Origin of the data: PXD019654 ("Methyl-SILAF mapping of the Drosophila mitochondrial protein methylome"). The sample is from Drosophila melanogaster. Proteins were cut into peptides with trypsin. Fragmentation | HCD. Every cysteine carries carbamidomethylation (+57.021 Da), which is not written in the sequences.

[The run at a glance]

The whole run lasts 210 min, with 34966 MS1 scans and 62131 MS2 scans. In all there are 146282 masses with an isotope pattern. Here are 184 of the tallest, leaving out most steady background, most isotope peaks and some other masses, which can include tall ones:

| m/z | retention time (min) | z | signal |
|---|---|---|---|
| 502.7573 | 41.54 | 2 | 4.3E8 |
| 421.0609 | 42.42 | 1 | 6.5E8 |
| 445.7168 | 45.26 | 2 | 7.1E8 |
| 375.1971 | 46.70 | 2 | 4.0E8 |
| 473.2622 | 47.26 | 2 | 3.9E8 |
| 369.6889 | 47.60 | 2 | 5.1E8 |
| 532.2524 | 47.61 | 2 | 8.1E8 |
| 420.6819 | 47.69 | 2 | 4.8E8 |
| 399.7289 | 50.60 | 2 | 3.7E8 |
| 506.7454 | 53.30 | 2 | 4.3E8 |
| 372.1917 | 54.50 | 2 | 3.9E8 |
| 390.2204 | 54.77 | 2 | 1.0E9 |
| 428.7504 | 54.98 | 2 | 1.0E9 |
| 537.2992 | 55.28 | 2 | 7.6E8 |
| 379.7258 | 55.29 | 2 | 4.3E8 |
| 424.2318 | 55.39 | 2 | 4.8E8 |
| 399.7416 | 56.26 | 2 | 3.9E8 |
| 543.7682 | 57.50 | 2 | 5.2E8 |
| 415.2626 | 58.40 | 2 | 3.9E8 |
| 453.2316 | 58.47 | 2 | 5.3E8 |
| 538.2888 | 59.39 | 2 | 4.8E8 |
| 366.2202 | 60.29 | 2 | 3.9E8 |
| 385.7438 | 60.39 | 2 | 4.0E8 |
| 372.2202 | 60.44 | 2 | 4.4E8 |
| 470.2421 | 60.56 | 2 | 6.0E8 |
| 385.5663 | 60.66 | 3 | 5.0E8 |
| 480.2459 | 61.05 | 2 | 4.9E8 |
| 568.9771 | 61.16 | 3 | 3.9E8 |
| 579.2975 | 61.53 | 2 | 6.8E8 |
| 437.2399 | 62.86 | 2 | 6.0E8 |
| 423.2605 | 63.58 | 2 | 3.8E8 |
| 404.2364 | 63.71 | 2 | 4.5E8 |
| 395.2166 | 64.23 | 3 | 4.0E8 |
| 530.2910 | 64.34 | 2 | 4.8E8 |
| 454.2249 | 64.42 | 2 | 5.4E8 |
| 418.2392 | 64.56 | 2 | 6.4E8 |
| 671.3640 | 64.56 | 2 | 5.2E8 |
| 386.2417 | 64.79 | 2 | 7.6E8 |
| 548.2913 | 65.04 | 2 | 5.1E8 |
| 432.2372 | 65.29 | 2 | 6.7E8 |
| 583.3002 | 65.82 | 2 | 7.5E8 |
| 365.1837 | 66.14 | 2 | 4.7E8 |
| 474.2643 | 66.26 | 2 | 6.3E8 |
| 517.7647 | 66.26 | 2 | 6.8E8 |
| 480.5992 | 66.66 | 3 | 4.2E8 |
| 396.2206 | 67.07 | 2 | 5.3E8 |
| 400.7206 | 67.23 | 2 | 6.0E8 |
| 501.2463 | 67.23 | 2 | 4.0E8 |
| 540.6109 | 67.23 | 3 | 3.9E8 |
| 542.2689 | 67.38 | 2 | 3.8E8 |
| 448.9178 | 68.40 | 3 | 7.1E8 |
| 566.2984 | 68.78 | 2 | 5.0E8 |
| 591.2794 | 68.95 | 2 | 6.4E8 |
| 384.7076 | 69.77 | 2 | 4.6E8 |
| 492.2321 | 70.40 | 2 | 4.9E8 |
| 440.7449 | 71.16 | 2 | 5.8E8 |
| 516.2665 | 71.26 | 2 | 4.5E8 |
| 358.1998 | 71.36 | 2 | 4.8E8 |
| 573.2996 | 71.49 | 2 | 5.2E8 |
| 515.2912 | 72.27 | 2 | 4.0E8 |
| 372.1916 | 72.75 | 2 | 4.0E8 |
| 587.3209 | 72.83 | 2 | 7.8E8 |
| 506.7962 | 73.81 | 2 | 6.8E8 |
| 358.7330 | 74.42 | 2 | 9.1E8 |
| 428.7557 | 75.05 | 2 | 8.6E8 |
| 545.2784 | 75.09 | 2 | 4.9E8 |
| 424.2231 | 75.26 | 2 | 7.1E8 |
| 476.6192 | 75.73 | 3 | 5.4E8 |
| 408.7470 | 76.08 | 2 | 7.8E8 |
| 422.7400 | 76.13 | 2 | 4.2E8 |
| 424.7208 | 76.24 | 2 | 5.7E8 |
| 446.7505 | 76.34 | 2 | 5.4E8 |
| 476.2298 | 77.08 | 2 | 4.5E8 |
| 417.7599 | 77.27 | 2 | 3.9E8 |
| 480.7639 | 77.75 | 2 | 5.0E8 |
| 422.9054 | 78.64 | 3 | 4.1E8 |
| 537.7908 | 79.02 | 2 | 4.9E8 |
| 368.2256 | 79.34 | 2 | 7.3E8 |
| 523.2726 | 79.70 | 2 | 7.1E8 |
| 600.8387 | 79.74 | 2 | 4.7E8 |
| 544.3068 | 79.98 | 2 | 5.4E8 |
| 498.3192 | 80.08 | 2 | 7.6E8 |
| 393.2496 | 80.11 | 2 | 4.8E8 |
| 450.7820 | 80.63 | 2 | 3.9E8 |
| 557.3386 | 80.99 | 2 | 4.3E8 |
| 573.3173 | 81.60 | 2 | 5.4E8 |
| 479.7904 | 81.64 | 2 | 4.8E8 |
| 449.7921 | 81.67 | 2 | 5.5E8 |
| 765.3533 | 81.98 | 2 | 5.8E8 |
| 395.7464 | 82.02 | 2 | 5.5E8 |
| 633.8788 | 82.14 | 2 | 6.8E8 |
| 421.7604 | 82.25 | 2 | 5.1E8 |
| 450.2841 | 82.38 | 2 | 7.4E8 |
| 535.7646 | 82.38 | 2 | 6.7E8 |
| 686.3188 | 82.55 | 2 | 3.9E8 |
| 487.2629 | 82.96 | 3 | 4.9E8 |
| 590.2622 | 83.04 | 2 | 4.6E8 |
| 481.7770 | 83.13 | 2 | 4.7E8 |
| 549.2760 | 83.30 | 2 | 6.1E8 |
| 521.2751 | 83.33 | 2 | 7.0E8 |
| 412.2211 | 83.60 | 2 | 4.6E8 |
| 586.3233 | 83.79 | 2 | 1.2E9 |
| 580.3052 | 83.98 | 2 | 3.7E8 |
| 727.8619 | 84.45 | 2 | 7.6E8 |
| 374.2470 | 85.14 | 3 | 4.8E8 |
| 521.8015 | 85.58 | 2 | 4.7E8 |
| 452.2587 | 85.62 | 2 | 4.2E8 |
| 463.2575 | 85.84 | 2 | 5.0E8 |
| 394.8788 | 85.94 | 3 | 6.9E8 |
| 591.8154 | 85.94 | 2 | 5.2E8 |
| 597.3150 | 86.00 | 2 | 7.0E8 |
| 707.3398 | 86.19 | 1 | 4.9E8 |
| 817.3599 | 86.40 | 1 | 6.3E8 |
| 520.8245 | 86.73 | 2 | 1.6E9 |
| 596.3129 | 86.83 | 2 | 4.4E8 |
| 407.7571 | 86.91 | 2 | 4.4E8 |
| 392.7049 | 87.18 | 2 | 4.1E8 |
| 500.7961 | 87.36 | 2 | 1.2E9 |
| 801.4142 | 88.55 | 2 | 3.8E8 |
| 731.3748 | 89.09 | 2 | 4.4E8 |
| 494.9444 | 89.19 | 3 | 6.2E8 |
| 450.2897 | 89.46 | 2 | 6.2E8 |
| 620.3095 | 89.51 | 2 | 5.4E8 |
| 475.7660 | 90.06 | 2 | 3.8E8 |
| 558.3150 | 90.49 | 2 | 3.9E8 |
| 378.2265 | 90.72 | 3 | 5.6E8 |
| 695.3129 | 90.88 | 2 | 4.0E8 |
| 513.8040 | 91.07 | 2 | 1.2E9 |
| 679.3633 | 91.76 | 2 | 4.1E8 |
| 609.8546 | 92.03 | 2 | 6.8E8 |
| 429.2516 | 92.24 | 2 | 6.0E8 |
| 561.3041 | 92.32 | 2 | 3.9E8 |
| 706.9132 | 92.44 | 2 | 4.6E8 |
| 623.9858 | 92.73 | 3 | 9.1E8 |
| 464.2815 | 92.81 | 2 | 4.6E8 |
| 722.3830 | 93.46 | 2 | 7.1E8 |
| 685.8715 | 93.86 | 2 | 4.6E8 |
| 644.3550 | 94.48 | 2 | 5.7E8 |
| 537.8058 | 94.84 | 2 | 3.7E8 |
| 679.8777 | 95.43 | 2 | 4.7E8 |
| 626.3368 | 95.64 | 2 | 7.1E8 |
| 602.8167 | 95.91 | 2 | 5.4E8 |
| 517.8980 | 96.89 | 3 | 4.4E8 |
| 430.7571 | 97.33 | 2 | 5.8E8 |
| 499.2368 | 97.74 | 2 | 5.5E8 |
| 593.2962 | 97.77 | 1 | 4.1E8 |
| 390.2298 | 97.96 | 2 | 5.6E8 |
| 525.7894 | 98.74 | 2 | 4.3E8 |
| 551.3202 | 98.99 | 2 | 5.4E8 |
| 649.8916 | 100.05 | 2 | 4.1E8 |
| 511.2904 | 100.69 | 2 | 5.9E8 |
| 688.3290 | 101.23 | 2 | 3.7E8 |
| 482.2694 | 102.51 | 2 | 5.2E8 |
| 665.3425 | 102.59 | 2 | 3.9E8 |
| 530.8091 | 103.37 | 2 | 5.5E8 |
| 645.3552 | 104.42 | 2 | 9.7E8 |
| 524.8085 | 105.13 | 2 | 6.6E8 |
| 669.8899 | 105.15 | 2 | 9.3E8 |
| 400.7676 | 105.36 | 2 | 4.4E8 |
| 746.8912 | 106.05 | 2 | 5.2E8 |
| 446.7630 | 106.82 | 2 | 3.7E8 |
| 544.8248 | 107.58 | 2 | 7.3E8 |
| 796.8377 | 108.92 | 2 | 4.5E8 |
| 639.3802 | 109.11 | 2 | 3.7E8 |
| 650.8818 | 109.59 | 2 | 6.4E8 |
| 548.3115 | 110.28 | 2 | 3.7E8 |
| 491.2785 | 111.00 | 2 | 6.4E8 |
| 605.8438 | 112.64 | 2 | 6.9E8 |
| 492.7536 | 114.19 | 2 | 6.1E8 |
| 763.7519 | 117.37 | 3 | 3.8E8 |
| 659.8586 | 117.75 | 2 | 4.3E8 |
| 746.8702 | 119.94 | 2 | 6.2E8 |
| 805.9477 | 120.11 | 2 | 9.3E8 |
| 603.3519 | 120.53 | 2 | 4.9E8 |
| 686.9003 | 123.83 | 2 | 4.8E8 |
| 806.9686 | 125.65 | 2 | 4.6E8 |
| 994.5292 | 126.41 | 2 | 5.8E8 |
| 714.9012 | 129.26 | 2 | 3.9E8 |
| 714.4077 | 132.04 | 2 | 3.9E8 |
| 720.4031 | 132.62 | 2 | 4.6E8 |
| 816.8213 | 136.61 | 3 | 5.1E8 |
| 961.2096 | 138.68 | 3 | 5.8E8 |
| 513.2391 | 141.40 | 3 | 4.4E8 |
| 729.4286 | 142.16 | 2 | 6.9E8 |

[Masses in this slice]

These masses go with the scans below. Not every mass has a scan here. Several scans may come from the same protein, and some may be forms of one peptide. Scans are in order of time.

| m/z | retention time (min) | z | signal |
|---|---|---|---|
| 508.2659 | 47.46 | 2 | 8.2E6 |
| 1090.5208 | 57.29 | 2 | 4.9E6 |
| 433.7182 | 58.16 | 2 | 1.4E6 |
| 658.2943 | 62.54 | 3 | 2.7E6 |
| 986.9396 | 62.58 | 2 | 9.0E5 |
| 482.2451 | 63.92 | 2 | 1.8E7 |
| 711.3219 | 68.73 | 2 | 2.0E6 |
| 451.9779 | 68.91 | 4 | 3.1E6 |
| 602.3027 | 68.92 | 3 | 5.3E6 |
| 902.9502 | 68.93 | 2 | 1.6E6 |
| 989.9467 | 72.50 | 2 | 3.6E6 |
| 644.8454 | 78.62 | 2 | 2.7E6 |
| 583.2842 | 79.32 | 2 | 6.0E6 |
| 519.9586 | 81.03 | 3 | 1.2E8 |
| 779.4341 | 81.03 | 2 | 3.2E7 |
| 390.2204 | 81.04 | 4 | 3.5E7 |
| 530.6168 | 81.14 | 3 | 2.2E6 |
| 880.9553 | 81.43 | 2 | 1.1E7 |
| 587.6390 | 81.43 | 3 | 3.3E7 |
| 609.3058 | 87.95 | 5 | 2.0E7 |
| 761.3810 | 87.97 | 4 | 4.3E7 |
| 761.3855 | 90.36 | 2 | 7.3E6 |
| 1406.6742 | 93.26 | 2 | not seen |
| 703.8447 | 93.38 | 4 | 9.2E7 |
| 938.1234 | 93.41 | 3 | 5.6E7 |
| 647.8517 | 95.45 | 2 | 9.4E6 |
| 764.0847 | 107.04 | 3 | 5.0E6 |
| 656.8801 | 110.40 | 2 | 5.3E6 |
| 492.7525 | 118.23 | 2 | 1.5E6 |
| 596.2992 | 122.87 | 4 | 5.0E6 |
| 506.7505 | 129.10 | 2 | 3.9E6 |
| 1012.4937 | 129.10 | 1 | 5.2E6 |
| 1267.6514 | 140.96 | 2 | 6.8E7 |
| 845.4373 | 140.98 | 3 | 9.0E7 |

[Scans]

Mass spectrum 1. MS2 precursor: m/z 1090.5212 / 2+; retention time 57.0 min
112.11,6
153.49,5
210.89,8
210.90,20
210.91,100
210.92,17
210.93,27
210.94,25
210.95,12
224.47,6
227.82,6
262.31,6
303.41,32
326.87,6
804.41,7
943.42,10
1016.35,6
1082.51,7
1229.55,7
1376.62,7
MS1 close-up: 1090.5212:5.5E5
Leading candidate: TKTSSGIEFNTAGHSNQESGK, low, 60%
Protein: Voltage-dependent anion-selective channel (porin, Q94920), if the peptide is right
Labelled peaks: 943.42 (y9), 1229.55 (y12), 1376.62 (y13), 804.41 (b8)

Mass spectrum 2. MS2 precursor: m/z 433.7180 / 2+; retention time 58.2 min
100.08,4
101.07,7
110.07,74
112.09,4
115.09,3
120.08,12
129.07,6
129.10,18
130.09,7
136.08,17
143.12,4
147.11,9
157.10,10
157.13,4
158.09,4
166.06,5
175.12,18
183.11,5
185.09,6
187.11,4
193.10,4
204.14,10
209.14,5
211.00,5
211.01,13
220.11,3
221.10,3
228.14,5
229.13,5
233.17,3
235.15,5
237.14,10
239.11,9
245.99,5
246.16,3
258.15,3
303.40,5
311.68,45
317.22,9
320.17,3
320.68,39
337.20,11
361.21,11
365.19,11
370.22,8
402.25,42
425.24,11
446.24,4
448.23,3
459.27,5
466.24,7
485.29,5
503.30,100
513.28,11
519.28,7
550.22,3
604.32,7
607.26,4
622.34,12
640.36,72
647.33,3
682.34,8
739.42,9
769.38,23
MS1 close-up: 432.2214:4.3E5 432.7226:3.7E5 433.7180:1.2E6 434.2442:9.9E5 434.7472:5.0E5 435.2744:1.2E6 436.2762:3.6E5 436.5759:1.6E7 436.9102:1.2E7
Leading candidate: PSYSDLGK, fairly high, 90%
Protein: Voltage-dependent anion-selective channel (porin, Q94920)
Labelled peaks: 147.11 (y1), 204.14 (y2), 317.22 (y3), 519.28 (y5), 682.34 (y6), 769.38 (y7), 185.09 (b2), 550.22 (b5), 129.10 (y1-H2O), 130.09 (y1-NH3), 187.11 (y2-NH3), 157.10 (a2), 136.08 (Imm-Y)

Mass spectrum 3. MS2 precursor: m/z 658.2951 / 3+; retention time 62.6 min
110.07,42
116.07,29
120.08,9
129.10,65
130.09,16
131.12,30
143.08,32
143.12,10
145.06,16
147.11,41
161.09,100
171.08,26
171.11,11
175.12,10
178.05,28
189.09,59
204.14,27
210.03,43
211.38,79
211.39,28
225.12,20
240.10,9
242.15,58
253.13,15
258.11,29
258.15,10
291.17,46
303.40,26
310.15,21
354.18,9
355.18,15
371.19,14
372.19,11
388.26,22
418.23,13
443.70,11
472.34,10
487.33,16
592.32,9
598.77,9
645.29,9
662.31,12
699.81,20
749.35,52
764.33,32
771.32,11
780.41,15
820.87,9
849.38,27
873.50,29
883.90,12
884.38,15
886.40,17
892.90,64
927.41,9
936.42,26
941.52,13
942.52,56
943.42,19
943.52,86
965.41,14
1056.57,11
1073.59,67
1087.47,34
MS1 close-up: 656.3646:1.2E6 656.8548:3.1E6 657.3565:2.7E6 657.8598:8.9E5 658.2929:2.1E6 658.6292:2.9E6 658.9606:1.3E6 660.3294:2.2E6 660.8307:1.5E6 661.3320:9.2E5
Leading candidate: TSSGIEFNTAGHSNQESGK + a sodium ion in place of a proton (+21.982 Da) (site open), fairly high, 90%
Protein: Voltage-dependent anion-selective channel (porin, Q94920)
Labelled peaks: 147.11 (y1), 204.14 (y2), 291.17 (y3), 662.31 (y6), 749.35 (y7), 886.40 (y8), 443.70 (y8++), 943.42 (y9), 764.33 (y14++), 820.87 (y15++), 849.38 (y16++), 892.90 (y17++), 936.42 (y18++), 189.09 (b2), 1087.47 (b11), 129.10 (y1-H2O), 130.09 (y1-NH3), 645.29 (y6-NH3), 883.90 (y17-H2O++), 884.38 (y17-NH3++), 927.41 (y18-H2O++), 171.08 (b2-H2O), 258.11 (b3-H2O), 161.09 (a2), 143.12 (int(GI-CO)), 145.06 (int(SG)), 171.11 (int(GI)), 258.15 (int(SGI)), 110.07 (Imm-H), 120.08 (Imm-F)

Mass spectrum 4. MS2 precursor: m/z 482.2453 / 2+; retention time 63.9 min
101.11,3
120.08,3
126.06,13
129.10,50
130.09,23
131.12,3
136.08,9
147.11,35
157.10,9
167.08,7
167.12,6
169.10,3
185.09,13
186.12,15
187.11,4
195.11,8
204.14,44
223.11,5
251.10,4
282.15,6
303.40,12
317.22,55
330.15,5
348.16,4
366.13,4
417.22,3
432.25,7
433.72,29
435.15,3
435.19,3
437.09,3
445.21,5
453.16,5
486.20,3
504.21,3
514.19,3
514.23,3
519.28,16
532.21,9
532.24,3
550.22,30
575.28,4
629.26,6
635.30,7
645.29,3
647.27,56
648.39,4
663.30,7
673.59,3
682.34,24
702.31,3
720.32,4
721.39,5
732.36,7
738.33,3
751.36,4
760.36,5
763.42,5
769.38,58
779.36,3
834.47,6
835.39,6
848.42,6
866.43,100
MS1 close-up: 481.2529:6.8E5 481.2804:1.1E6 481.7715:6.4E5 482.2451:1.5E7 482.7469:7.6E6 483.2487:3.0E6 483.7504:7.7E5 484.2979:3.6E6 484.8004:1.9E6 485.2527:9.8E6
Relative to scan 2, this peptide measures about 97.05 Da heavier. Shared peaks include that scan's y1, y2, y3, y5, y6 and y7. Shifted by that mass: that scan's b2 to 282.15 (b3 here), b5 to 647.27 (b6 here).
Leading candidate: PPSYSDLGK, high, 99%
Protein: Voltage-dependent anion-selective channel (porin, Q94920)
Labelled peaks: 147.11 (y1), 204.14 (y2), 317.22 (y3), 432.25 (y4), 519.28 (y5), 682.34 (y6), 769.38 (y7), 866.43 (y8), 433.72 (y8++), 195.11 (b2), 282.15 (b3), 445.21 (b4), 532.24 (b5), 647.27 (b6), 760.36 (b7), 129.10 (y1-H2O), 130.09 (y1-NH3), 186.12 (y2-H2O), 187.11 (y2-NH3), 751.36 (y7-H2O), 848.42 (y8-H2O), 514.23 (b5-H2O), 629.26 (b6-H2O), 167.12 (a2), 417.22 (a4), 732.36 (a7), 157.10 (int(PS-CO)), 167.08 (int(PS-H2O)), 185.09 (int(PS)), 223.11 (int(SY-CO)), 251.10 (int(SY)), 330.15 (int(PSY-H2O)), 348.16 (int(PSY)), 366.13 (int(YSD)), 435.19 (int(PSYS)), 453.16 (int(SYSD)), 550.22 (int(PSYSD)), 663.30 (int(PSYSDL)), 101.11 (Imm-K), 136.08 (Imm-Y)

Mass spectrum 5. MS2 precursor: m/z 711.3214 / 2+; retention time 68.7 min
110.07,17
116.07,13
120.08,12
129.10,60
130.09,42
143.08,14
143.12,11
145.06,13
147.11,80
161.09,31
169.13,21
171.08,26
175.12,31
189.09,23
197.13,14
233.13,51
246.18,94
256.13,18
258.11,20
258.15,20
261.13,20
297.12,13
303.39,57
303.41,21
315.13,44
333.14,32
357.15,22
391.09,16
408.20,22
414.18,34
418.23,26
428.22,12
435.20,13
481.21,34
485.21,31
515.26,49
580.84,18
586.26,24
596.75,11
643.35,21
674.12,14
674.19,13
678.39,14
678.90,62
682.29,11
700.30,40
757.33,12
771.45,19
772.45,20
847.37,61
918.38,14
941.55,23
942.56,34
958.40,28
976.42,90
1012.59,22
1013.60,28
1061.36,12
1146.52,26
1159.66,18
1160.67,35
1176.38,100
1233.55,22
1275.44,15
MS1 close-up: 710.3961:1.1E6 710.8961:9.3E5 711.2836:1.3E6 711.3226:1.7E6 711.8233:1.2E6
Leading candidate: TSSGIEFNTAGHSN, high, 99%
Protein: Voltage-dependent anion-selective channel (porin, Q94920)
Labelled peaks: 357.15 (y3), 414.18 (y4), 485.21 (y5), 586.26 (y6), 700.30 (y7), 847.37 (y8), 976.42 (y9), 1146.52 (y11), 1233.55 (y12), 189.09 (b2), 333.14 (b4), 682.29 (y7-H2O), 958.40 (y9-H2O), 171.08 (b2-H2O), 258.11 (b3-H2O), 315.13 (b4-H2O), 428.22 (b5-H2O), 161.09 (a2), 258.15 (int(SGI)), 110.07 (Imm-H), 120.08 (Imm-F)

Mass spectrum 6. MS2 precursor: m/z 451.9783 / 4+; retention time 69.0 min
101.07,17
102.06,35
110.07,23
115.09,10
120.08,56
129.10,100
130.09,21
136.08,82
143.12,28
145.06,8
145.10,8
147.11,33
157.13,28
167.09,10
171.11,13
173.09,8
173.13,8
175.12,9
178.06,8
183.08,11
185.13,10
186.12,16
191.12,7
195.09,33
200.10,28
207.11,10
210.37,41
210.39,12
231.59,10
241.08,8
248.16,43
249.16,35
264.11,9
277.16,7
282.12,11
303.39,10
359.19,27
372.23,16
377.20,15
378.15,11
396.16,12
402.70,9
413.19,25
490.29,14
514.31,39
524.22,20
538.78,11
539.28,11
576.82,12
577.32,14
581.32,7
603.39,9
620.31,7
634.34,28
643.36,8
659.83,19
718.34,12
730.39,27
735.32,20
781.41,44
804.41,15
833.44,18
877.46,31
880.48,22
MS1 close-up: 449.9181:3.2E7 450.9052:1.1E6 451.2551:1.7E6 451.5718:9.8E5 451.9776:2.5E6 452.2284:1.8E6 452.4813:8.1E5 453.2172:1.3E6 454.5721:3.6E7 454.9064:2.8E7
Leading candidate: GHSNQESGKVFGSLETK, high, 99%
Protein: Voltage-dependent anion-selective channel (porin, Q94920)
Labelled peaks: 147.11 (y1), 248.16 (y2), 377.20 (y3), 490.29 (y4), 577.32 (y5), 634.34 (y6), 781.41 (y7), 880.48 (y8), 576.82 (y11++), 195.09 (b2), 282.12 (b3), 396.16 (b4), 524.22 (b5), 129.10 (y1-H2O), 130.09 (y1-NH3), 359.19 (y3-H2O), 264.11 (b3-H2O), 378.15 (b4-H2O), 167.09 (a2), 372.23 (int(SGKV)), 101.07 (Imm-Q), 102.06 (Imm-E), 110.07 (Imm-H), 120.08 (Imm-F)

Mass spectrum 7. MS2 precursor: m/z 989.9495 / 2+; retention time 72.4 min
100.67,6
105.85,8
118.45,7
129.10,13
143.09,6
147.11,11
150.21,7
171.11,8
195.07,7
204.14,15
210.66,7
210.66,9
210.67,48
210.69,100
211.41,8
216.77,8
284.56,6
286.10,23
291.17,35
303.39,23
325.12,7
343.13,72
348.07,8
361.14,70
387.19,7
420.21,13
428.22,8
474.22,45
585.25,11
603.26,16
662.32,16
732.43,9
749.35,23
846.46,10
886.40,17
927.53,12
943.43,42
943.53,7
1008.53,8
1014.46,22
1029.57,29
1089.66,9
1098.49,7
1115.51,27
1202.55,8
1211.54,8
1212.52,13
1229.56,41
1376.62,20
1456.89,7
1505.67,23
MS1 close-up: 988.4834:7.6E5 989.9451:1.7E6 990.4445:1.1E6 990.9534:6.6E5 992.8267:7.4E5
Compared with scan 3, the neutral mass is about 6.02 Da heavier. Recurring here: that scan's y1, y2, y3, y6, y7, y8 and y9.
Leading candidate: [Formyl]-TSSGIEFNTAGHSNQESGK, fairly high, 90%
Protein: Voltage-dependent anion-selective channel (porin, Q94920)
Labelled peaks: 147.11 (y1), 204.14 (y2), 291.17 (y3), 420.21 (y4), 662.32 (y6), 749.35 (y7), 886.40 (y8), 943.43 (y9), 1014.46 (y10), 1115.51 (y11), 1229.56 (y12), 1376.62 (y13), 1505.67 (y14), 361.14 (b4), 474.22 (b5), 603.26 (b6), 129.10 (y1-H2O), 1098.49 (y11-NH3), 1211.54 (y12-H2O), 286.10 (b3-H2O), 343.13 (b4-H2O), 585.25 (b6-H2O), 1212.52 (b12-H2O), 171.11 (int(GI)), 387.19 (int(SGIE))

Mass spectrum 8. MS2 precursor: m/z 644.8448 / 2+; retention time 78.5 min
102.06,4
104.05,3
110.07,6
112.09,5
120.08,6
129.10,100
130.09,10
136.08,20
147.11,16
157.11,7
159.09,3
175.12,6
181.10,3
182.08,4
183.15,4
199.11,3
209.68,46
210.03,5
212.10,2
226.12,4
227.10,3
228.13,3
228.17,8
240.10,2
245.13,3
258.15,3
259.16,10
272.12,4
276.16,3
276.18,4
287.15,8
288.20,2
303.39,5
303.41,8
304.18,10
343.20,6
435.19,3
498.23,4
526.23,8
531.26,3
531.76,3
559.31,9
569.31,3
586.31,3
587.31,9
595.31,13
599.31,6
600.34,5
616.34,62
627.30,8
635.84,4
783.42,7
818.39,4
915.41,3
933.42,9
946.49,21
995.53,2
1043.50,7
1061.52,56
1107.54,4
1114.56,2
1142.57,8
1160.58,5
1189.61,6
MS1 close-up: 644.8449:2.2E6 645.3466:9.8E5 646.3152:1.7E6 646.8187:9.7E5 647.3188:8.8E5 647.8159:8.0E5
Leading candidate: VKDYGLTLTEK and a sodium ion in place of a proton (+21.982 Da), position not fixed by the fragments, fairly high, 90%
Protein: Voltage-dependent anion-selective channel (porin, Q94920)
Labelled peaks: 147.11 (y1), 783.42 (y7), 946.49 (y8), 1061.52 (y9), 531.26 (y9++), 1189.61 (y10), 595.31 (y10++), 228.17 (b2), 343.20 (b3), 1142.57 (b10), 129.10 (y1-H2O), 130.09 (y1-NH3), 1043.50 (y9-H2O), 586.31 (y10-H2O++), 635.84 (prec-H2O++), 136.08 (Imm-Y), 531.76 (y9++ isotope)

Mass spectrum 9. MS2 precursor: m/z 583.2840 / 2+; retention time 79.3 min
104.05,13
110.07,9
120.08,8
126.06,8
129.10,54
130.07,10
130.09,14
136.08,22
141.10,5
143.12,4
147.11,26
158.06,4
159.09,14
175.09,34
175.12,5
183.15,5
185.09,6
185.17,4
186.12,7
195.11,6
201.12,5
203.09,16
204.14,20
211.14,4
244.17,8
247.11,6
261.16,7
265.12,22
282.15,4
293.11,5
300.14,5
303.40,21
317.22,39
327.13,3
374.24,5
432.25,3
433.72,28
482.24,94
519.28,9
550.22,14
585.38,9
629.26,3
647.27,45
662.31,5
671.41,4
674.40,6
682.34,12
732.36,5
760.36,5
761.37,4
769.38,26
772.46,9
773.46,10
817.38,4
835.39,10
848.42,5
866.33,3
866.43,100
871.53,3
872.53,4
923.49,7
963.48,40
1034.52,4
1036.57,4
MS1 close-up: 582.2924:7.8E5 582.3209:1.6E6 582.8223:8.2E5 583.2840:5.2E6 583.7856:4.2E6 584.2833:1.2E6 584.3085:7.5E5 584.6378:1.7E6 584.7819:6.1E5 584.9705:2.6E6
Relative to scan 4, this peptide measures about 202.08 Da heavier. Recurring here: scan 4's y2, y3, y4, y5, y6, y7, y8 and y8++.
Leading candidate: MAPPSYSDLGK, high, 99%
Protein: Voltage-dependent anion-selective channel (porin, Q94920)
Labelled peaks: 147.11 (y1), 204.14 (y2), 317.22 (y3), 432.25 (y4), 519.28 (y5), 682.34 (y6), 769.38 (y7), 866.43 (y8), 433.72 (y8++), 963.48 (y9), 482.24 (y9++), 1034.52 (y10), 203.09 (b2), 300.14 (b3), 129.10 (y1-H2O), 130.09 (y1-NH3), 186.12 (y2-H2O), 848.42 (y8-H2O), 175.09 (a2), 185.09 (int(PS)), 195.11 (int(PP)), 282.15 (int(PPS)), 550.22 (int(PSYSD)), 647.27 (int(PPSYSD)), 104.05 (Imm-M), 136.08 (Imm-Y)
Likely co-fragmented peptide: EYVTSPIINK (2+), giving 261.16 (y2), 293.11 (b2), 374.24 (y3), 671.41 (y6), 772.46 (y7), 871.53 (y8)

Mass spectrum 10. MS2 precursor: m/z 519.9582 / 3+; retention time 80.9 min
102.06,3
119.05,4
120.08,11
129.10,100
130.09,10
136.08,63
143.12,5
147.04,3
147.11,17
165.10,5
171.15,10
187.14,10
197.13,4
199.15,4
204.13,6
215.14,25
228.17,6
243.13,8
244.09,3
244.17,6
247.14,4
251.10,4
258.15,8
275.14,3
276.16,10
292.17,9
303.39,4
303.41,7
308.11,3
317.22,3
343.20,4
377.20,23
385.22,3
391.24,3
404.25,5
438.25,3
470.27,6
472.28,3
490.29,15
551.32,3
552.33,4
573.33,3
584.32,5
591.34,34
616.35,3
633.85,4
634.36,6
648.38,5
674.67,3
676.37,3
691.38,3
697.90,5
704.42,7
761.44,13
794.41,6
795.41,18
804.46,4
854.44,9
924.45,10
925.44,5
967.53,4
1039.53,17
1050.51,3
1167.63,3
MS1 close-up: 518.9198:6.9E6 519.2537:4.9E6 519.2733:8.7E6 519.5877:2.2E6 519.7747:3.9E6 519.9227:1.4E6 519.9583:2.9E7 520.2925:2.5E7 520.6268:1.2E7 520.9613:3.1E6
Leading candidate: YKVKDYGLTLTEK, high, 99%
Protein: Voltage-dependent anion-selective channel (porin, Q94920)
Labelled peaks: 147.11 (y1), 276.16 (y2), 377.20 (y3), 490.29 (y4), 591.34 (y5), 704.42 (y6), 761.44 (y7), 1039.53 (y9), 1167.63 (y10), 584.32 (y10++), 633.85 (y11++), 697.90 (y12++), 292.17 (b2), 391.24 (b3), 634.36 (b5), 854.44 (b7), 967.53 (b8), 129.10 (y1-H2O), 130.09 (y1-NH3), 258.15 (y2-H2O), 472.28 (y4-H2O), 573.33 (y5-H2O), 275.14 (b2-NH3), 616.35 (b5-H2O), 187.14 (int(LT-CO)), 197.13 (int(LT-H2O)), 215.14 (int(LT)), 228.17 (int(KV)), 343.20 (int(VKD)), 102.06 (Imm-E), 136.08 (Imm-Y)

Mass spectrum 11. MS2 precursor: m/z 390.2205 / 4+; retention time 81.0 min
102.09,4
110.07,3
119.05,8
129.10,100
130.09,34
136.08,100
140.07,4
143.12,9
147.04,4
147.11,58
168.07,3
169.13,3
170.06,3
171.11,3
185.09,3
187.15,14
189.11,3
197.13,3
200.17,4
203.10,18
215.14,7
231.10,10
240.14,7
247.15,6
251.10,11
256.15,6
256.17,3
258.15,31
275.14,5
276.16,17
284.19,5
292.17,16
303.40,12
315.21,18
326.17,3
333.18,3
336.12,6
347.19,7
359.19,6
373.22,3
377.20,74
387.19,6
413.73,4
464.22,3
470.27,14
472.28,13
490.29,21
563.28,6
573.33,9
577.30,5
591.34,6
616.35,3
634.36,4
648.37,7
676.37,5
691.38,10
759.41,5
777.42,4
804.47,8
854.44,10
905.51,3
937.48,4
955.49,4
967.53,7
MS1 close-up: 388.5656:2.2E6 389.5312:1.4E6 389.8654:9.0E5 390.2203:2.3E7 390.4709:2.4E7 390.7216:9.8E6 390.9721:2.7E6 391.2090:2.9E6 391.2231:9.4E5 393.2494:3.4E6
Same neutral mass as scan 10, at another charge and at about the same time. The peaks in common include scan 10's b5, b7, b8, y1, y2, y3, y4 and y5.
Leading candidate: YKVKDYGLTLTEK, high, 99%
Protein: Voltage-dependent anion-selective channel (porin, Q94920)
Labelled peaks: 147.11 (y1), 276.16 (y2), 377.20 (y3), 189.11 (y3++), 490.29 (y4), 591.34 (y5), 292.17 (b2), 634.36 (b5), 854.44 (b7), 967.53 (b8), 129.10 (y1-H2O), 130.09 (y1-NH3), 258.15 (y2-H2O), 359.19 (y3-H2O), 472.28 (y4-H2O), 573.33 (y5-H2O), 275.14 (b2-NH3), 373.22 (b3-H2O), 616.35 (b5-H2O), 143.12 (int(GL-CO)), 171.11 (int(GL)), 187.15 (int(LT-CO)), 197.13 (int(LT-H2O)), 203.10 (int(TE-CO)), 215.14 (int(LT)), 231.10 (int(TE)), 336.12 (int(DYG)), 464.22 (int(KDYG)), 136.08 (Imm-Y)

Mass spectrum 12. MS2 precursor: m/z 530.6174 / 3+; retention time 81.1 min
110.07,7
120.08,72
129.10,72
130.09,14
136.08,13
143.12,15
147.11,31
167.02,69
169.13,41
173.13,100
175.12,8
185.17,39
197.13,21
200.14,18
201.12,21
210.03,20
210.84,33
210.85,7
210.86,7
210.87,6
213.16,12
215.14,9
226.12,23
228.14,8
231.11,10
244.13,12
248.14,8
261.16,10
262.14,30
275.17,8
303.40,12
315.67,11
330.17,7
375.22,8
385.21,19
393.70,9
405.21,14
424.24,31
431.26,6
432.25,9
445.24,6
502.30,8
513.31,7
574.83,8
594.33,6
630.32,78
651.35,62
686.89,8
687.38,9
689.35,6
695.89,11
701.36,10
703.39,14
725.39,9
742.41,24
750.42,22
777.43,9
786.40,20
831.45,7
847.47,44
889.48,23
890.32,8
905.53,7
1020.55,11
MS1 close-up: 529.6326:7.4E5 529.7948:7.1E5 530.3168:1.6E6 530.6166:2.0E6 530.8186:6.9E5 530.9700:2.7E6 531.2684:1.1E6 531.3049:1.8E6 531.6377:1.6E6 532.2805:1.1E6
Leading candidate: KLSLEGNFAPQSGNK, fairly high, 90%
Protein: Voltage-dependent anion-selective channel (porin, Q94920)
Labelled peaks: 147.11 (y1), 261.16 (y2), 405.21 (y4), 630.32 (y6), 315.67 (y6++), 701.36 (y7), 742.41 (b7), 889.48 (b8), 445.24 (b8++), 129.10 (y1-H2O), 130.09 (y1-NH3), 244.13 (y2-NH3), 725.39 (b7-NH3), 330.17 (int(SLE)), 120.08 (Imm-F)

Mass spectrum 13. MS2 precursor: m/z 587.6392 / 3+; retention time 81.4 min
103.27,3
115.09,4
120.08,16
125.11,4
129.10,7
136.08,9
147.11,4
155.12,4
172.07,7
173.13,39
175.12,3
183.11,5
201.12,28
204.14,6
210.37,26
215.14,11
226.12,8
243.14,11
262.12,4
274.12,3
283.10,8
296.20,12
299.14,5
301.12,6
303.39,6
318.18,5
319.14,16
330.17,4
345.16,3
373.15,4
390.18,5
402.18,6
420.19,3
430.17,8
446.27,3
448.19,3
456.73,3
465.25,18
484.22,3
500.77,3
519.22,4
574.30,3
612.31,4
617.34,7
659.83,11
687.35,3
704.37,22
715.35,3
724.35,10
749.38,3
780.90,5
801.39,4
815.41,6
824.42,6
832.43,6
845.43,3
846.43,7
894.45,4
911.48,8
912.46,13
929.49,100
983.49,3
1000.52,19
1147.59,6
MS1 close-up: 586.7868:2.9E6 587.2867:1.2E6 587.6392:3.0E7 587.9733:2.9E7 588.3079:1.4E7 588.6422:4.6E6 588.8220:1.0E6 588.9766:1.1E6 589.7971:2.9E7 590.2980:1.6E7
Leading candidate: LSLEGNFAPQSGNKNGK, high, 99%
Protein: Voltage-dependent anion-selective channel (porin, Q94920)
Labelled peaks: 147.11 (y1), 204.14 (y2), 318.18 (y3), 446.27 (y4), 617.34 (y6), 704.37 (y7), 465.25 (y9++), 1000.52 (y10), 500.77 (y10++), 1147.59 (y11), 574.30 (y11++), 659.83 (y13++), 724.35 (y14++), 780.90 (y15++), 824.42 (y16++), 201.12 (b2), 832.43 (b8), 929.49 (b9), 129.10 (y1-H2O), 687.35 (y7-NH3), 456.73 (y9-NH3++), 983.49 (y10-NH3), 715.35 (y14-H2O++), 183.11 (b2-H2O), 296.20 (b3-H2O), 173.13 (a2), 172.07 (int(GN)), 215.14 (int(LE-CO)), 226.12 (int(PQ)), 243.14 (int(LE)), 262.12 (int(NF)), 283.10 (int(EGN-H2O)), 301.12 (int(EGN)), 319.14 (int(GNF)), 330.17 (int(SLE)), 390.18 (int(GNFA)), 448.19 (int(EGNF)), 484.22 (int(PQSGN)), 612.31 (int(PQSGNK)), 120.08 (Imm-F)

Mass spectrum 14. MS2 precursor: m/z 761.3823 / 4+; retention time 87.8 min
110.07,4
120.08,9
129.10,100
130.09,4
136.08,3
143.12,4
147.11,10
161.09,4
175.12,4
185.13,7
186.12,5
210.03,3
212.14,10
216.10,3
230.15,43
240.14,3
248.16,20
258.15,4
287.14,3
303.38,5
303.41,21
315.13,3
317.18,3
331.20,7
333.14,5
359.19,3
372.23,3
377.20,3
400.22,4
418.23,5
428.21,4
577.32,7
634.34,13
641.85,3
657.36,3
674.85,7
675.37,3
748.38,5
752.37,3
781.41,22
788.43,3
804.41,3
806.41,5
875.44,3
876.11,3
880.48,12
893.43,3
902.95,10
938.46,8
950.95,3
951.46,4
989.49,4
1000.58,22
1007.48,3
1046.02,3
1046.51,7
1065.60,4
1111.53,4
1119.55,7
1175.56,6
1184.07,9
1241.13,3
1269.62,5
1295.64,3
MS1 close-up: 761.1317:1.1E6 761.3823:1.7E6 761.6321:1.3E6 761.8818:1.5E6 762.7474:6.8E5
Leading candidate: TKTSSGIEFNTAGHSNQESGKVFGSLETK as its M+1 isotope, high, 99%
Protein: Voltage-dependent anion-selective channel (porin, Q94920)
Labelled peaks: 147.11 (y1), 248.16 (y2), 377.20 (y3), 577.32 (y5), 634.34 (y6), 781.41 (y7), 880.48 (y8), 1065.60 (y10), 902.95 (y17++), 938.46 (y18++), 1046.02 (y20++), 1119.55 (y21++), 1184.07 (y22++), 230.15 (b2), 331.20 (b3), 418.23 (b4), 675.37 (b7), 804.41 (b8), 129.10 (y1-H2O), 130.09 (y1-NH3), 359.19 (y3-H2O), 1175.56 (y22-NH3++), 212.14 (b2-H2O), 400.22 (b4-H2O), 657.36 (b7-H2O), 186.12 (int(GK)), 216.10 (int(NT)), 240.14 (int(SGI-H2O)), 258.15 (int(SGI)), 287.14 (int(NTA)), 317.18 (int(KTS)), 333.14 (int(TSSG)), 372.23 (int(SGKV)), 110.07 (Imm-H), 120.08 (Imm-F)

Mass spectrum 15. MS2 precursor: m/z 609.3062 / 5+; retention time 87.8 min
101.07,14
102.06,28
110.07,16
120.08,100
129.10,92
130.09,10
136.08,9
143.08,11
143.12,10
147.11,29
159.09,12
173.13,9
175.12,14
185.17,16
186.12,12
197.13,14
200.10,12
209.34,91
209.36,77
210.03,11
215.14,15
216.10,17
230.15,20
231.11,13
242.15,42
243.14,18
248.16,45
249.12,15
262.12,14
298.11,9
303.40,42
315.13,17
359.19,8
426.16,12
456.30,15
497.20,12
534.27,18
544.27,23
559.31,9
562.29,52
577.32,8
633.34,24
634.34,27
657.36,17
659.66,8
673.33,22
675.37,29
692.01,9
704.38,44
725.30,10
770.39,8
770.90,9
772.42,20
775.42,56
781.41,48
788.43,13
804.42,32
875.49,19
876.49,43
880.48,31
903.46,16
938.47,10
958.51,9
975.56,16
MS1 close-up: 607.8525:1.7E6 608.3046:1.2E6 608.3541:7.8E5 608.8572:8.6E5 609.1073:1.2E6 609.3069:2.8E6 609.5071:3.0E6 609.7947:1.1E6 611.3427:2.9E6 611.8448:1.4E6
Leading candidate: TKTSSGIEFNTAGHSNQESGKVFGSLETK as its M+1 isotope, fairly high, 85%
Protein: Voltage-dependent anion-selective channel (porin, Q94920)
Labelled peaks: 147.11 (y1), 248.16 (y2), 577.32 (y5), 634.34 (y6), 781.41 (y7), 880.48 (y8), 938.47 (y18++), 659.66 (y19+++), 230.15 (b2), 562.29 (b6), 675.37 (b7), 804.42 (b8), 129.10 (y1-H2O), 130.09 (y1-NH3), 359.19 (y3-H2O), 559.31 (y5-H2O), 544.27 (b6-H2O), 657.36 (b7-H2O), 101.07 (Imm-Q), 102.06 (Imm-E), 110.07 (Imm-H), 120.08 (Imm-F)

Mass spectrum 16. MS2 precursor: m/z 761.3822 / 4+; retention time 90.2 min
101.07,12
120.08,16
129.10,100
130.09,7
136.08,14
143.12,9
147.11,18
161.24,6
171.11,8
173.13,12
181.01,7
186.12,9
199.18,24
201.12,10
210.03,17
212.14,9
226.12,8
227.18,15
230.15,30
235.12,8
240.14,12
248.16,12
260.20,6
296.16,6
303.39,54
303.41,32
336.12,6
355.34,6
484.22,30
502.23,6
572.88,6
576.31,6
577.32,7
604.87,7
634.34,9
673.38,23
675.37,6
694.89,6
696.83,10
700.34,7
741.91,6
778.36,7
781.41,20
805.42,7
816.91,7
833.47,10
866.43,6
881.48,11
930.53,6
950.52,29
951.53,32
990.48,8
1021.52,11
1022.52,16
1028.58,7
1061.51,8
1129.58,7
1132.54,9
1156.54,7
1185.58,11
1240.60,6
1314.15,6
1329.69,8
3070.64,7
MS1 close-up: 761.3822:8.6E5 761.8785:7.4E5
Leading candidate: TKTSSGIEFNTAGHSNQESGKVFGSLETK as its M+1 isotope, fairly high, 90%
Protein: Voltage-dependent anion-selective channel (porin, Q94920)
Labelled peaks: 147.11 (y1), 248.16 (y2), 577.32 (y5), 634.34 (y6), 781.41 (y7), 1240.60 (y23++), 230.15 (b2), 675.37 (b7), 129.10 (y1-H2O), 130.09 (y1-NH3), 212.14 (b2-H2O), 101.07 (Imm-Q), 120.08 (Imm-F)

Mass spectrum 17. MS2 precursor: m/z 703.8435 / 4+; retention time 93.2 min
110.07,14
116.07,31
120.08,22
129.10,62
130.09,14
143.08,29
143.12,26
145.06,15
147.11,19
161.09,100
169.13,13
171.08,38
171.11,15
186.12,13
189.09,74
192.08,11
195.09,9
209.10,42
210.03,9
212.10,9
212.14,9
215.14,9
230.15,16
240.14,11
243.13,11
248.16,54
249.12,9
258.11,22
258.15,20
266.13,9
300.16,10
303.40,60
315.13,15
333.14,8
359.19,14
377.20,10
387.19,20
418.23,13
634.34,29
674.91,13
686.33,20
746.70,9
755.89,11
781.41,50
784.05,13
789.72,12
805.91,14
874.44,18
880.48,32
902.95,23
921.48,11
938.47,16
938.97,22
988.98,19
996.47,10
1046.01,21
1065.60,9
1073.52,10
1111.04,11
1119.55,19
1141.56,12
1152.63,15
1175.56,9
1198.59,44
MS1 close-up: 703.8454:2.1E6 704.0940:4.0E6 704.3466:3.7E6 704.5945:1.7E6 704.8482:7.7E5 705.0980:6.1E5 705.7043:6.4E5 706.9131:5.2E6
Compared with scan 6, this peptide measures about 1007.46 Da heavier. Shared peaks include that scan's y1, y2, y3, y6, y7 and y8.
Leading candidate: TSSGIEFNTAGHSNQESGKVFGSLETK, high, 99%
Protein: Voltage-dependent anion-selective channel (porin, Q94920)
Labelled peaks: 147.11 (y1), 248.16 (y2), 377.20 (y3), 634.34 (y6), 781.41 (y7), 880.48 (y8), 1065.60 (y10), 1152.63 (y11), 805.91 (y15++), 874.44 (y16++), 902.95 (y17++), 938.47 (y18++), 988.98 (y19++), 1046.01 (y20++), 1119.55 (y21++), 746.70 (y21+++), 789.72 (y22+++), 189.09 (b2), 333.14 (b4), 129.10 (y1-H2O), 130.09 (y1-NH3), 230.15 (y2-H2O), 116.07 (y2-NH3++), 359.19 (y3-H2O), 1111.04 (y21-NH3++), 1175.56 (y22-NH3++), 171.08 (b2-H2O), 258.11 (b3-H2O), 315.13 (b4-H2O), 161.09 (a2), 143.12 (int(GI-CO)), 145.06 (int(SG)), 171.11 (int(GI)), 186.12 (int(GK)), 195.09 (int(GH)), 215.14 (int(IE-CO)), 240.14 (int(SGI-H2O)), 243.13 (int(IE)), 258.15 (int(SGI)), 266.13 (int(AGH)), 300.16 (int(GIE)), 387.19 (int(SGIE)), 110.07 (Imm-H), 120.08 (Imm-F), 938.97 (y18++ isotope)

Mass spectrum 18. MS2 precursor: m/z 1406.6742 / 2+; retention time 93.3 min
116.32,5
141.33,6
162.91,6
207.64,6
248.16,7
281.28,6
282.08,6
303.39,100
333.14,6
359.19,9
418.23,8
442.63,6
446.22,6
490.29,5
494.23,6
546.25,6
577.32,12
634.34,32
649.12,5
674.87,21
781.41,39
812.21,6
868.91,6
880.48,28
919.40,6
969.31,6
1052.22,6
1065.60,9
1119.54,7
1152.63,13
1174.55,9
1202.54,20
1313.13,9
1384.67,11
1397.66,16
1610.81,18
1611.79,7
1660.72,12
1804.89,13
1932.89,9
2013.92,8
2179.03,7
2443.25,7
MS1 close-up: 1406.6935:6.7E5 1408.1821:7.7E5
Same neutral mass as scan 17, in a different charge state and at about the same time. Recurring here: scan 17's b4, y2, y6, y7, y8, y10, y11 and y21++.
Leading candidate: TSSGIEFNTAGHSNQESGKVFGSLETK, high, 99%
Protein: Voltage-dependent anion-selective channel (porin, Q94920)
Labelled peaks: 248.16 (y2), 490.29 (y4), 577.32 (y5), 634.34 (y6), 781.41 (y7), 880.48 (y8), 1065.60 (y10), 1152.63 (y11), 1610.81 (y15), 1804.89 (y17), 1119.54 (y21++), 333.14 (b4), 446.22 (b5), 1202.54 (b12), 1660.72 (b16), 1932.89 (b19), 2179.03 (b21), 359.19 (y3-H2O), 2013.92 (b20-H2O), 418.23 (a5), 1174.55 (a12), 1397.66 (prec-H2O++)

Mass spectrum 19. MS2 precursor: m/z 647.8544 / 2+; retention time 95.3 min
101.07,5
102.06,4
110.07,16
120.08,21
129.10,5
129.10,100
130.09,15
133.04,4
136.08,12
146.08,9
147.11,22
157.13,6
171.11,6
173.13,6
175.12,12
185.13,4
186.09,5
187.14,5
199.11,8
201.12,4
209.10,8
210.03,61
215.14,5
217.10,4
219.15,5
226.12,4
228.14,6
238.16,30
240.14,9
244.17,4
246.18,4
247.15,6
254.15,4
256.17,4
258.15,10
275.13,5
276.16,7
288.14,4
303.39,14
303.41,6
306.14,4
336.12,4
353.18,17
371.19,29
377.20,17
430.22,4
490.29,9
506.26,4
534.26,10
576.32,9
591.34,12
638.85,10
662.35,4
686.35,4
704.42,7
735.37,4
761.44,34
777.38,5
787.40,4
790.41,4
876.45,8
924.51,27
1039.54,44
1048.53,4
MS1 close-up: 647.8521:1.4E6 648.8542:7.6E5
Compared with scan 10, this peptide measures about 263.16 Da lighter. The peaks in common include that scan's y1, y2, y3, y4, y5, y6, y7 and y9. Moved by the same mass: that scan's b5 to 371.19 (b3 here).
Leading candidate: [Formyl]-VKDYGLTLTEK, fairly high, 90%
Protein: Voltage-dependent anion-selective channel (porin, Q94920)
Labelled peaks: 147.11 (y1), 276.16 (y2), 377.20 (y3), 490.29 (y4), 591.34 (y5), 704.42 (y6), 761.44 (y7), 924.51 (y8), 1039.54 (y9), 256.17 (b2), 371.19 (b3), 534.26 (b4), 129.10 (y1-H2O), 130.09 (y1-NH3), 258.15 (y2-H2O), 238.16 (b2-H2O), 353.18 (b3-H2O), 686.35 (b6-H2O), 787.40 (b7-H2O), 638.85 (prec-H2O++), 171.11 (int(GL)), 187.14 (int(LT-CO)), 215.14 (int(LT)), 336.12 (int(DYG)), 102.06 (Imm-E), 136.08 (Imm-Y)

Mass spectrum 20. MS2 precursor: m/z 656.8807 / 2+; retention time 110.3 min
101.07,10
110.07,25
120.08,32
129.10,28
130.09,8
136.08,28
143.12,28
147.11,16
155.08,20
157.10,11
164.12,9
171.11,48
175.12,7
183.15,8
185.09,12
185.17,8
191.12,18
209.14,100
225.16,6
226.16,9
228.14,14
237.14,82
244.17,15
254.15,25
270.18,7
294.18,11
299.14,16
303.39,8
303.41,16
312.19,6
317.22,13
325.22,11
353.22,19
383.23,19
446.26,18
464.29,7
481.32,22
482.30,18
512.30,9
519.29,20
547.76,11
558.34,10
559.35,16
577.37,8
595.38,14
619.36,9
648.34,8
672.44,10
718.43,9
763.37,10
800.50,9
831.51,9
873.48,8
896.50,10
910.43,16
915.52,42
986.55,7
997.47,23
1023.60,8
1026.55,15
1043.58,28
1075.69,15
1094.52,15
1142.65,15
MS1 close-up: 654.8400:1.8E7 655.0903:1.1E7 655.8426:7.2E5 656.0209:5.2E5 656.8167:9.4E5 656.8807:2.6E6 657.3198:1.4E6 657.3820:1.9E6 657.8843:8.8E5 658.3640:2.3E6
Leading candidate: VAVQDQLLEGLK, high, 99%
Protein: Voltage-dependent anion-selective channel (porin, Q94920)
Labelled peaks: 147.11 (y1), 317.22 (y3), 446.26 (y4), 559.35 (y5), 672.44 (y6), 915.52 (y8), 1043.58 (y9), 1142.65 (y10), 171.11 (b2), 270.18 (b3), 129.10 (y1-H2O), 130.09 (y1-NH3), 1026.55 (y9-NH3), 143.12 (a2), 101.07 (Imm-Q)

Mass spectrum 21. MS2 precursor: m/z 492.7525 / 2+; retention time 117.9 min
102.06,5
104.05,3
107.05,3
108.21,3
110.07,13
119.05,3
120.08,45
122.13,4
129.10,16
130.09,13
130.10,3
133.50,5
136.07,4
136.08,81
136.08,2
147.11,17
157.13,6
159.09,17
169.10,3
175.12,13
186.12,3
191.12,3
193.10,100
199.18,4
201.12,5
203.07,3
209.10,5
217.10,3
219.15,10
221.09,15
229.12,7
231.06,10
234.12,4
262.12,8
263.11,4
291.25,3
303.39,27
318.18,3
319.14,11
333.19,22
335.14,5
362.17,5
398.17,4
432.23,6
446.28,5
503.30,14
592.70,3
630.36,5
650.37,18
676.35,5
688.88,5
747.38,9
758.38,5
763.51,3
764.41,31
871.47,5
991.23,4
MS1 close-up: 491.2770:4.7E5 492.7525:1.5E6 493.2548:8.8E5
Leading candidate: GYNFGLWK, high, 99%
Protein: Voltage-dependent anion-selective channel (porin, Q94920)
Labelled peaks: 147.11 (y1), 333.19 (y2), 446.28 (y3), 503.30 (y4), 650.37 (y5), 764.41 (y6), 221.09 (b2), 335.14 (b3), 129.10 (y1-H2O), 130.09 (y1-NH3), 747.38 (y6-NH3), 193.10 (a2), 234.12 (int(NF-CO)), 262.12 (int(NF)), 318.18 (int(FGL)), 319.14 (int(NFG)), 432.23 (int(NFGL)), 120.08 (Imm-F), 136.08 (Imm-Y), 159.09 (Imm-W)

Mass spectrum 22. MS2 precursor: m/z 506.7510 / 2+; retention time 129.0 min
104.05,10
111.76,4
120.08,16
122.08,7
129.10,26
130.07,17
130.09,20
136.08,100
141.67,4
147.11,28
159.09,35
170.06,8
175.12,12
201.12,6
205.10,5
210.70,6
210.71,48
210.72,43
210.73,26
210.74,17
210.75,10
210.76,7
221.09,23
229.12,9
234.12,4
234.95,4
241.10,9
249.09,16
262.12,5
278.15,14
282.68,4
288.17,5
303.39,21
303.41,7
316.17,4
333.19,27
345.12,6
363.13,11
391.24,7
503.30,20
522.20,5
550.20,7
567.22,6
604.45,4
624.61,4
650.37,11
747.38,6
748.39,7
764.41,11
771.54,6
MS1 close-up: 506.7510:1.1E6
Compared with scan 21, this peptide measures about 28.00 Da heavier. The peaks in common include scan 21's y1, y2, y4, y5 and y6. Moved by the same mass: that scan's b2 to 249.09, b3 to 363.13.
Leading candidate: [Formyl]-GYNFGLWK, fairly high, 85%
Protein: Voltage-dependent anion-selective channel (porin, Q94920)
Labelled peaks: 147.11 (y1), 333.19 (y2), 503.30 (y4), 650.37 (y5), 764.41 (y6), 249.09 (b2), 363.13 (b3), 567.22 (b5), 129.10 (y1-H2O), 130.09 (y1-NH3), 316.17 (y2-NH3), 747.38 (y6-NH3), 345.12 (b3-H2O), 550.20 (b5-NH3), 221.09 (a2), 205.10 (int(FG)), 234.12 (int(NF-CO)), 262.12 (int(NF)), 120.08 (Imm-F), 136.08 (Imm-Y), 159.09 (Imm-W)

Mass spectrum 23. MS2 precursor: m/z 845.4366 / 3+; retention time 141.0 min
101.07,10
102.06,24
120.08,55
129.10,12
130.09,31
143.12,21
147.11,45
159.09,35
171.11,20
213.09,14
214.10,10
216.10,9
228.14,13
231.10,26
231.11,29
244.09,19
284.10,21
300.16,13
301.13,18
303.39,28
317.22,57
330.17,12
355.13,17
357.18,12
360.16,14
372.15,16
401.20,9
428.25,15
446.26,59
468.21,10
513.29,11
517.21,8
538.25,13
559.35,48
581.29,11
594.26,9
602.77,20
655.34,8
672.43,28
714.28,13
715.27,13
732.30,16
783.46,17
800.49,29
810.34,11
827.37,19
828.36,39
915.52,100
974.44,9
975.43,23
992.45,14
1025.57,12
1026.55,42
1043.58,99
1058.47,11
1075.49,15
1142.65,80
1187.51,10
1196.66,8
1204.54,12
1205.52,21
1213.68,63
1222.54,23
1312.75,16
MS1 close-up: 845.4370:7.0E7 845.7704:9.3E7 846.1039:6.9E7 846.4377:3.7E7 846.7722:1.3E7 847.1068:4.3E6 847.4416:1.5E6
Against scan 20, this peptide measures about 1221.54 Da heavier. The peaks in common include scan 20's y1, y3, y4, y5, y6, y8, y9 and y10.
Leading candidate: WNTDNTLFTEVAVQDQLLEGLK, high, 99%
Protein: Voltage-dependent anion-selective channel (porin, Q94920)
Labelled peaks: 147.11 (y1), 317.22 (y3), 446.26 (y4), 559.35 (y5), 672.43 (y6), 800.49 (y7), 915.52 (y8), 1043.58 (y9), 1142.65 (y10), 1213.68 (y11), 1312.75 (y12), 301.13 (b2), 517.21 (b4), 732.30 (b6), 992.45 (b8), 1222.54 (b10), 129.10 (y1-H2O), 130.09 (y1-NH3), 428.25 (y4-H2O), 783.46 (y7-NH3), 1025.57 (y9-H2O), 1026.55 (y9-NH3), 513.29 (y9-H2O++), 1196.66 (y11-NH3), 284.10 (b2-NH3), 714.28 (b6-H2O), 715.27 (b6-NH3), 827.37 (b7-H2O), 828.36 (b7-NH3), 974.44 (b8-H2O), 975.43 (b8-NH3), 1075.49 (b9-H2O), 1204.54 (b10-H2O), 1205.52 (b10-NH3), 143.12 (int(VA-CO)), 171.11 (int(VA)), 213.09 (int(TE-H2O)), 216.10 (int(NT)), 228.14 (int(VQ)), 231.10 (int(TE)), 244.09 (int(QD)), 300.16 (int(EVA)), 330.17 (int(TEV)), 357.18 (int(DQL)), 372.15 (int(QDQ)), 401.20 (int(TEVA)), 101.07 (Imm-Q), 102.06 (Imm-E), 120.08 (Imm-F), 159.09 (Imm-W)

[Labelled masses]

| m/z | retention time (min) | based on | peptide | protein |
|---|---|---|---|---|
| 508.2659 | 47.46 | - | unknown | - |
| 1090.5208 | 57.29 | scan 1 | TKTSSGIEFNTAGHSNQESGK (uncertain) | porin, if the peptide is right |
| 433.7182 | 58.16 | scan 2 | PSYSDLGK | porin |
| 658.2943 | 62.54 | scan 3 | TSSGIEFNTAGHSNQESGK with a sodium ion in place of a proton (+21.982 Da); the site is not settled | porin |
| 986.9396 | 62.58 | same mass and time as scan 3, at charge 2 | TSSGIEFNTAGHSNQESGK with a sodium ion in place of a proton (+21.982 Da); the site is not settled | porin |
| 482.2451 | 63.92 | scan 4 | PPSYSDLGK | porin |
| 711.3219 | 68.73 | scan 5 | TSSGIEFNTAGHSN | porin |
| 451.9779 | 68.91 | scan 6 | GHSNQESGKVFGSLETK | porin |
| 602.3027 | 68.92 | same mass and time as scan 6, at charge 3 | GHSNQESGKVFGSLETK | porin |
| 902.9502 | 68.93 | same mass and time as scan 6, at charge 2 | GHSNQESGKVFGSLETK | porin |
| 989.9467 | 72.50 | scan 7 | [Formyl]-TSSGIEFNTAGHSNQESGK | porin |
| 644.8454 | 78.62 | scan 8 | VKDYGLTLTEK with a sodium ion in place of a proton (+21.982 Da); the site is not settled | porin |
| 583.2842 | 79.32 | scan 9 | MAPPSYSDLGK | porin |
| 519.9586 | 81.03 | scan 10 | YKVKDYGLTLTEK | porin |
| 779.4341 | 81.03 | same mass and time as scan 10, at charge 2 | YKVKDYGLTLTEK | porin |
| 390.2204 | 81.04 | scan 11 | YKVKDYGLTLTEK | porin |
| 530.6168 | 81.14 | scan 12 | KLSLEGNFAPQSGNK | porin |
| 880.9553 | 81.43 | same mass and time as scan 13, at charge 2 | LSLEGNFAPQSGNKNGK | porin |
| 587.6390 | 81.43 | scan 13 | LSLEGNFAPQSGNKNGK | porin |
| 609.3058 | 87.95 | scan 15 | TKTSSGIEFNTAGHSNQESGKVFGSLETK as its M+1 isotope | porin |
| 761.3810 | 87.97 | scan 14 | TKTSSGIEFNTAGHSNQESGKVFGSLETK as its M+1 isotope | porin |
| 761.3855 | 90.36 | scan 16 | TKTSSGIEFNTAGHSNQESGKVFGSLETK as its M+1 isotope | porin |
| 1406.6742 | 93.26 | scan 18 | TSSGIEFNTAGHSNQESGKVFGSLETK | porin |
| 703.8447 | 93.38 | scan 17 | TSSGIEFNTAGHSNQESGKVFGSLETK | porin |
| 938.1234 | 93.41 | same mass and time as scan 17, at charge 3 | TSSGIEFNTAGHSNQESGKVFGSLETK | porin |
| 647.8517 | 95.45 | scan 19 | [Formyl]-VKDYGLTLTEK | porin |
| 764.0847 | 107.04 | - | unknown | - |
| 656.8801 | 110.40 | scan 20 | VAVQDQLLEGLK | porin |
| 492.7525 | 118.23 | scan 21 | GYNFGLWK | porin |
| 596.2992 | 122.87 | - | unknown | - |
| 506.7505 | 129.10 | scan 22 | [Formyl]-GYNFGLWK | porin |
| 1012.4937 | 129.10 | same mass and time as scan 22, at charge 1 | [Formyl]-GYNFGLWK | porin |
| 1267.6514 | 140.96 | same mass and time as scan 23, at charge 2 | WNTDNTLFTEVAVQDQLLEGLK | porin |
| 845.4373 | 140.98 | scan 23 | WNTDNTLFTEVAVQDQLLEGLK | porin |

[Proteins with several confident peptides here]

- Scans 2, 3, 4, 5, 6, 7, 8, 9, 10, 11, 12, 13, 14, 15, 16, 17, 18, 19, 20, 21, 22 and 23: 15 peptides of Voltage-dependent anion-selective channel (porin, Q94920). These scans cover residues 1-11, 20-27 and 32-112 of its 282 residues. Scan 1 may belong here too.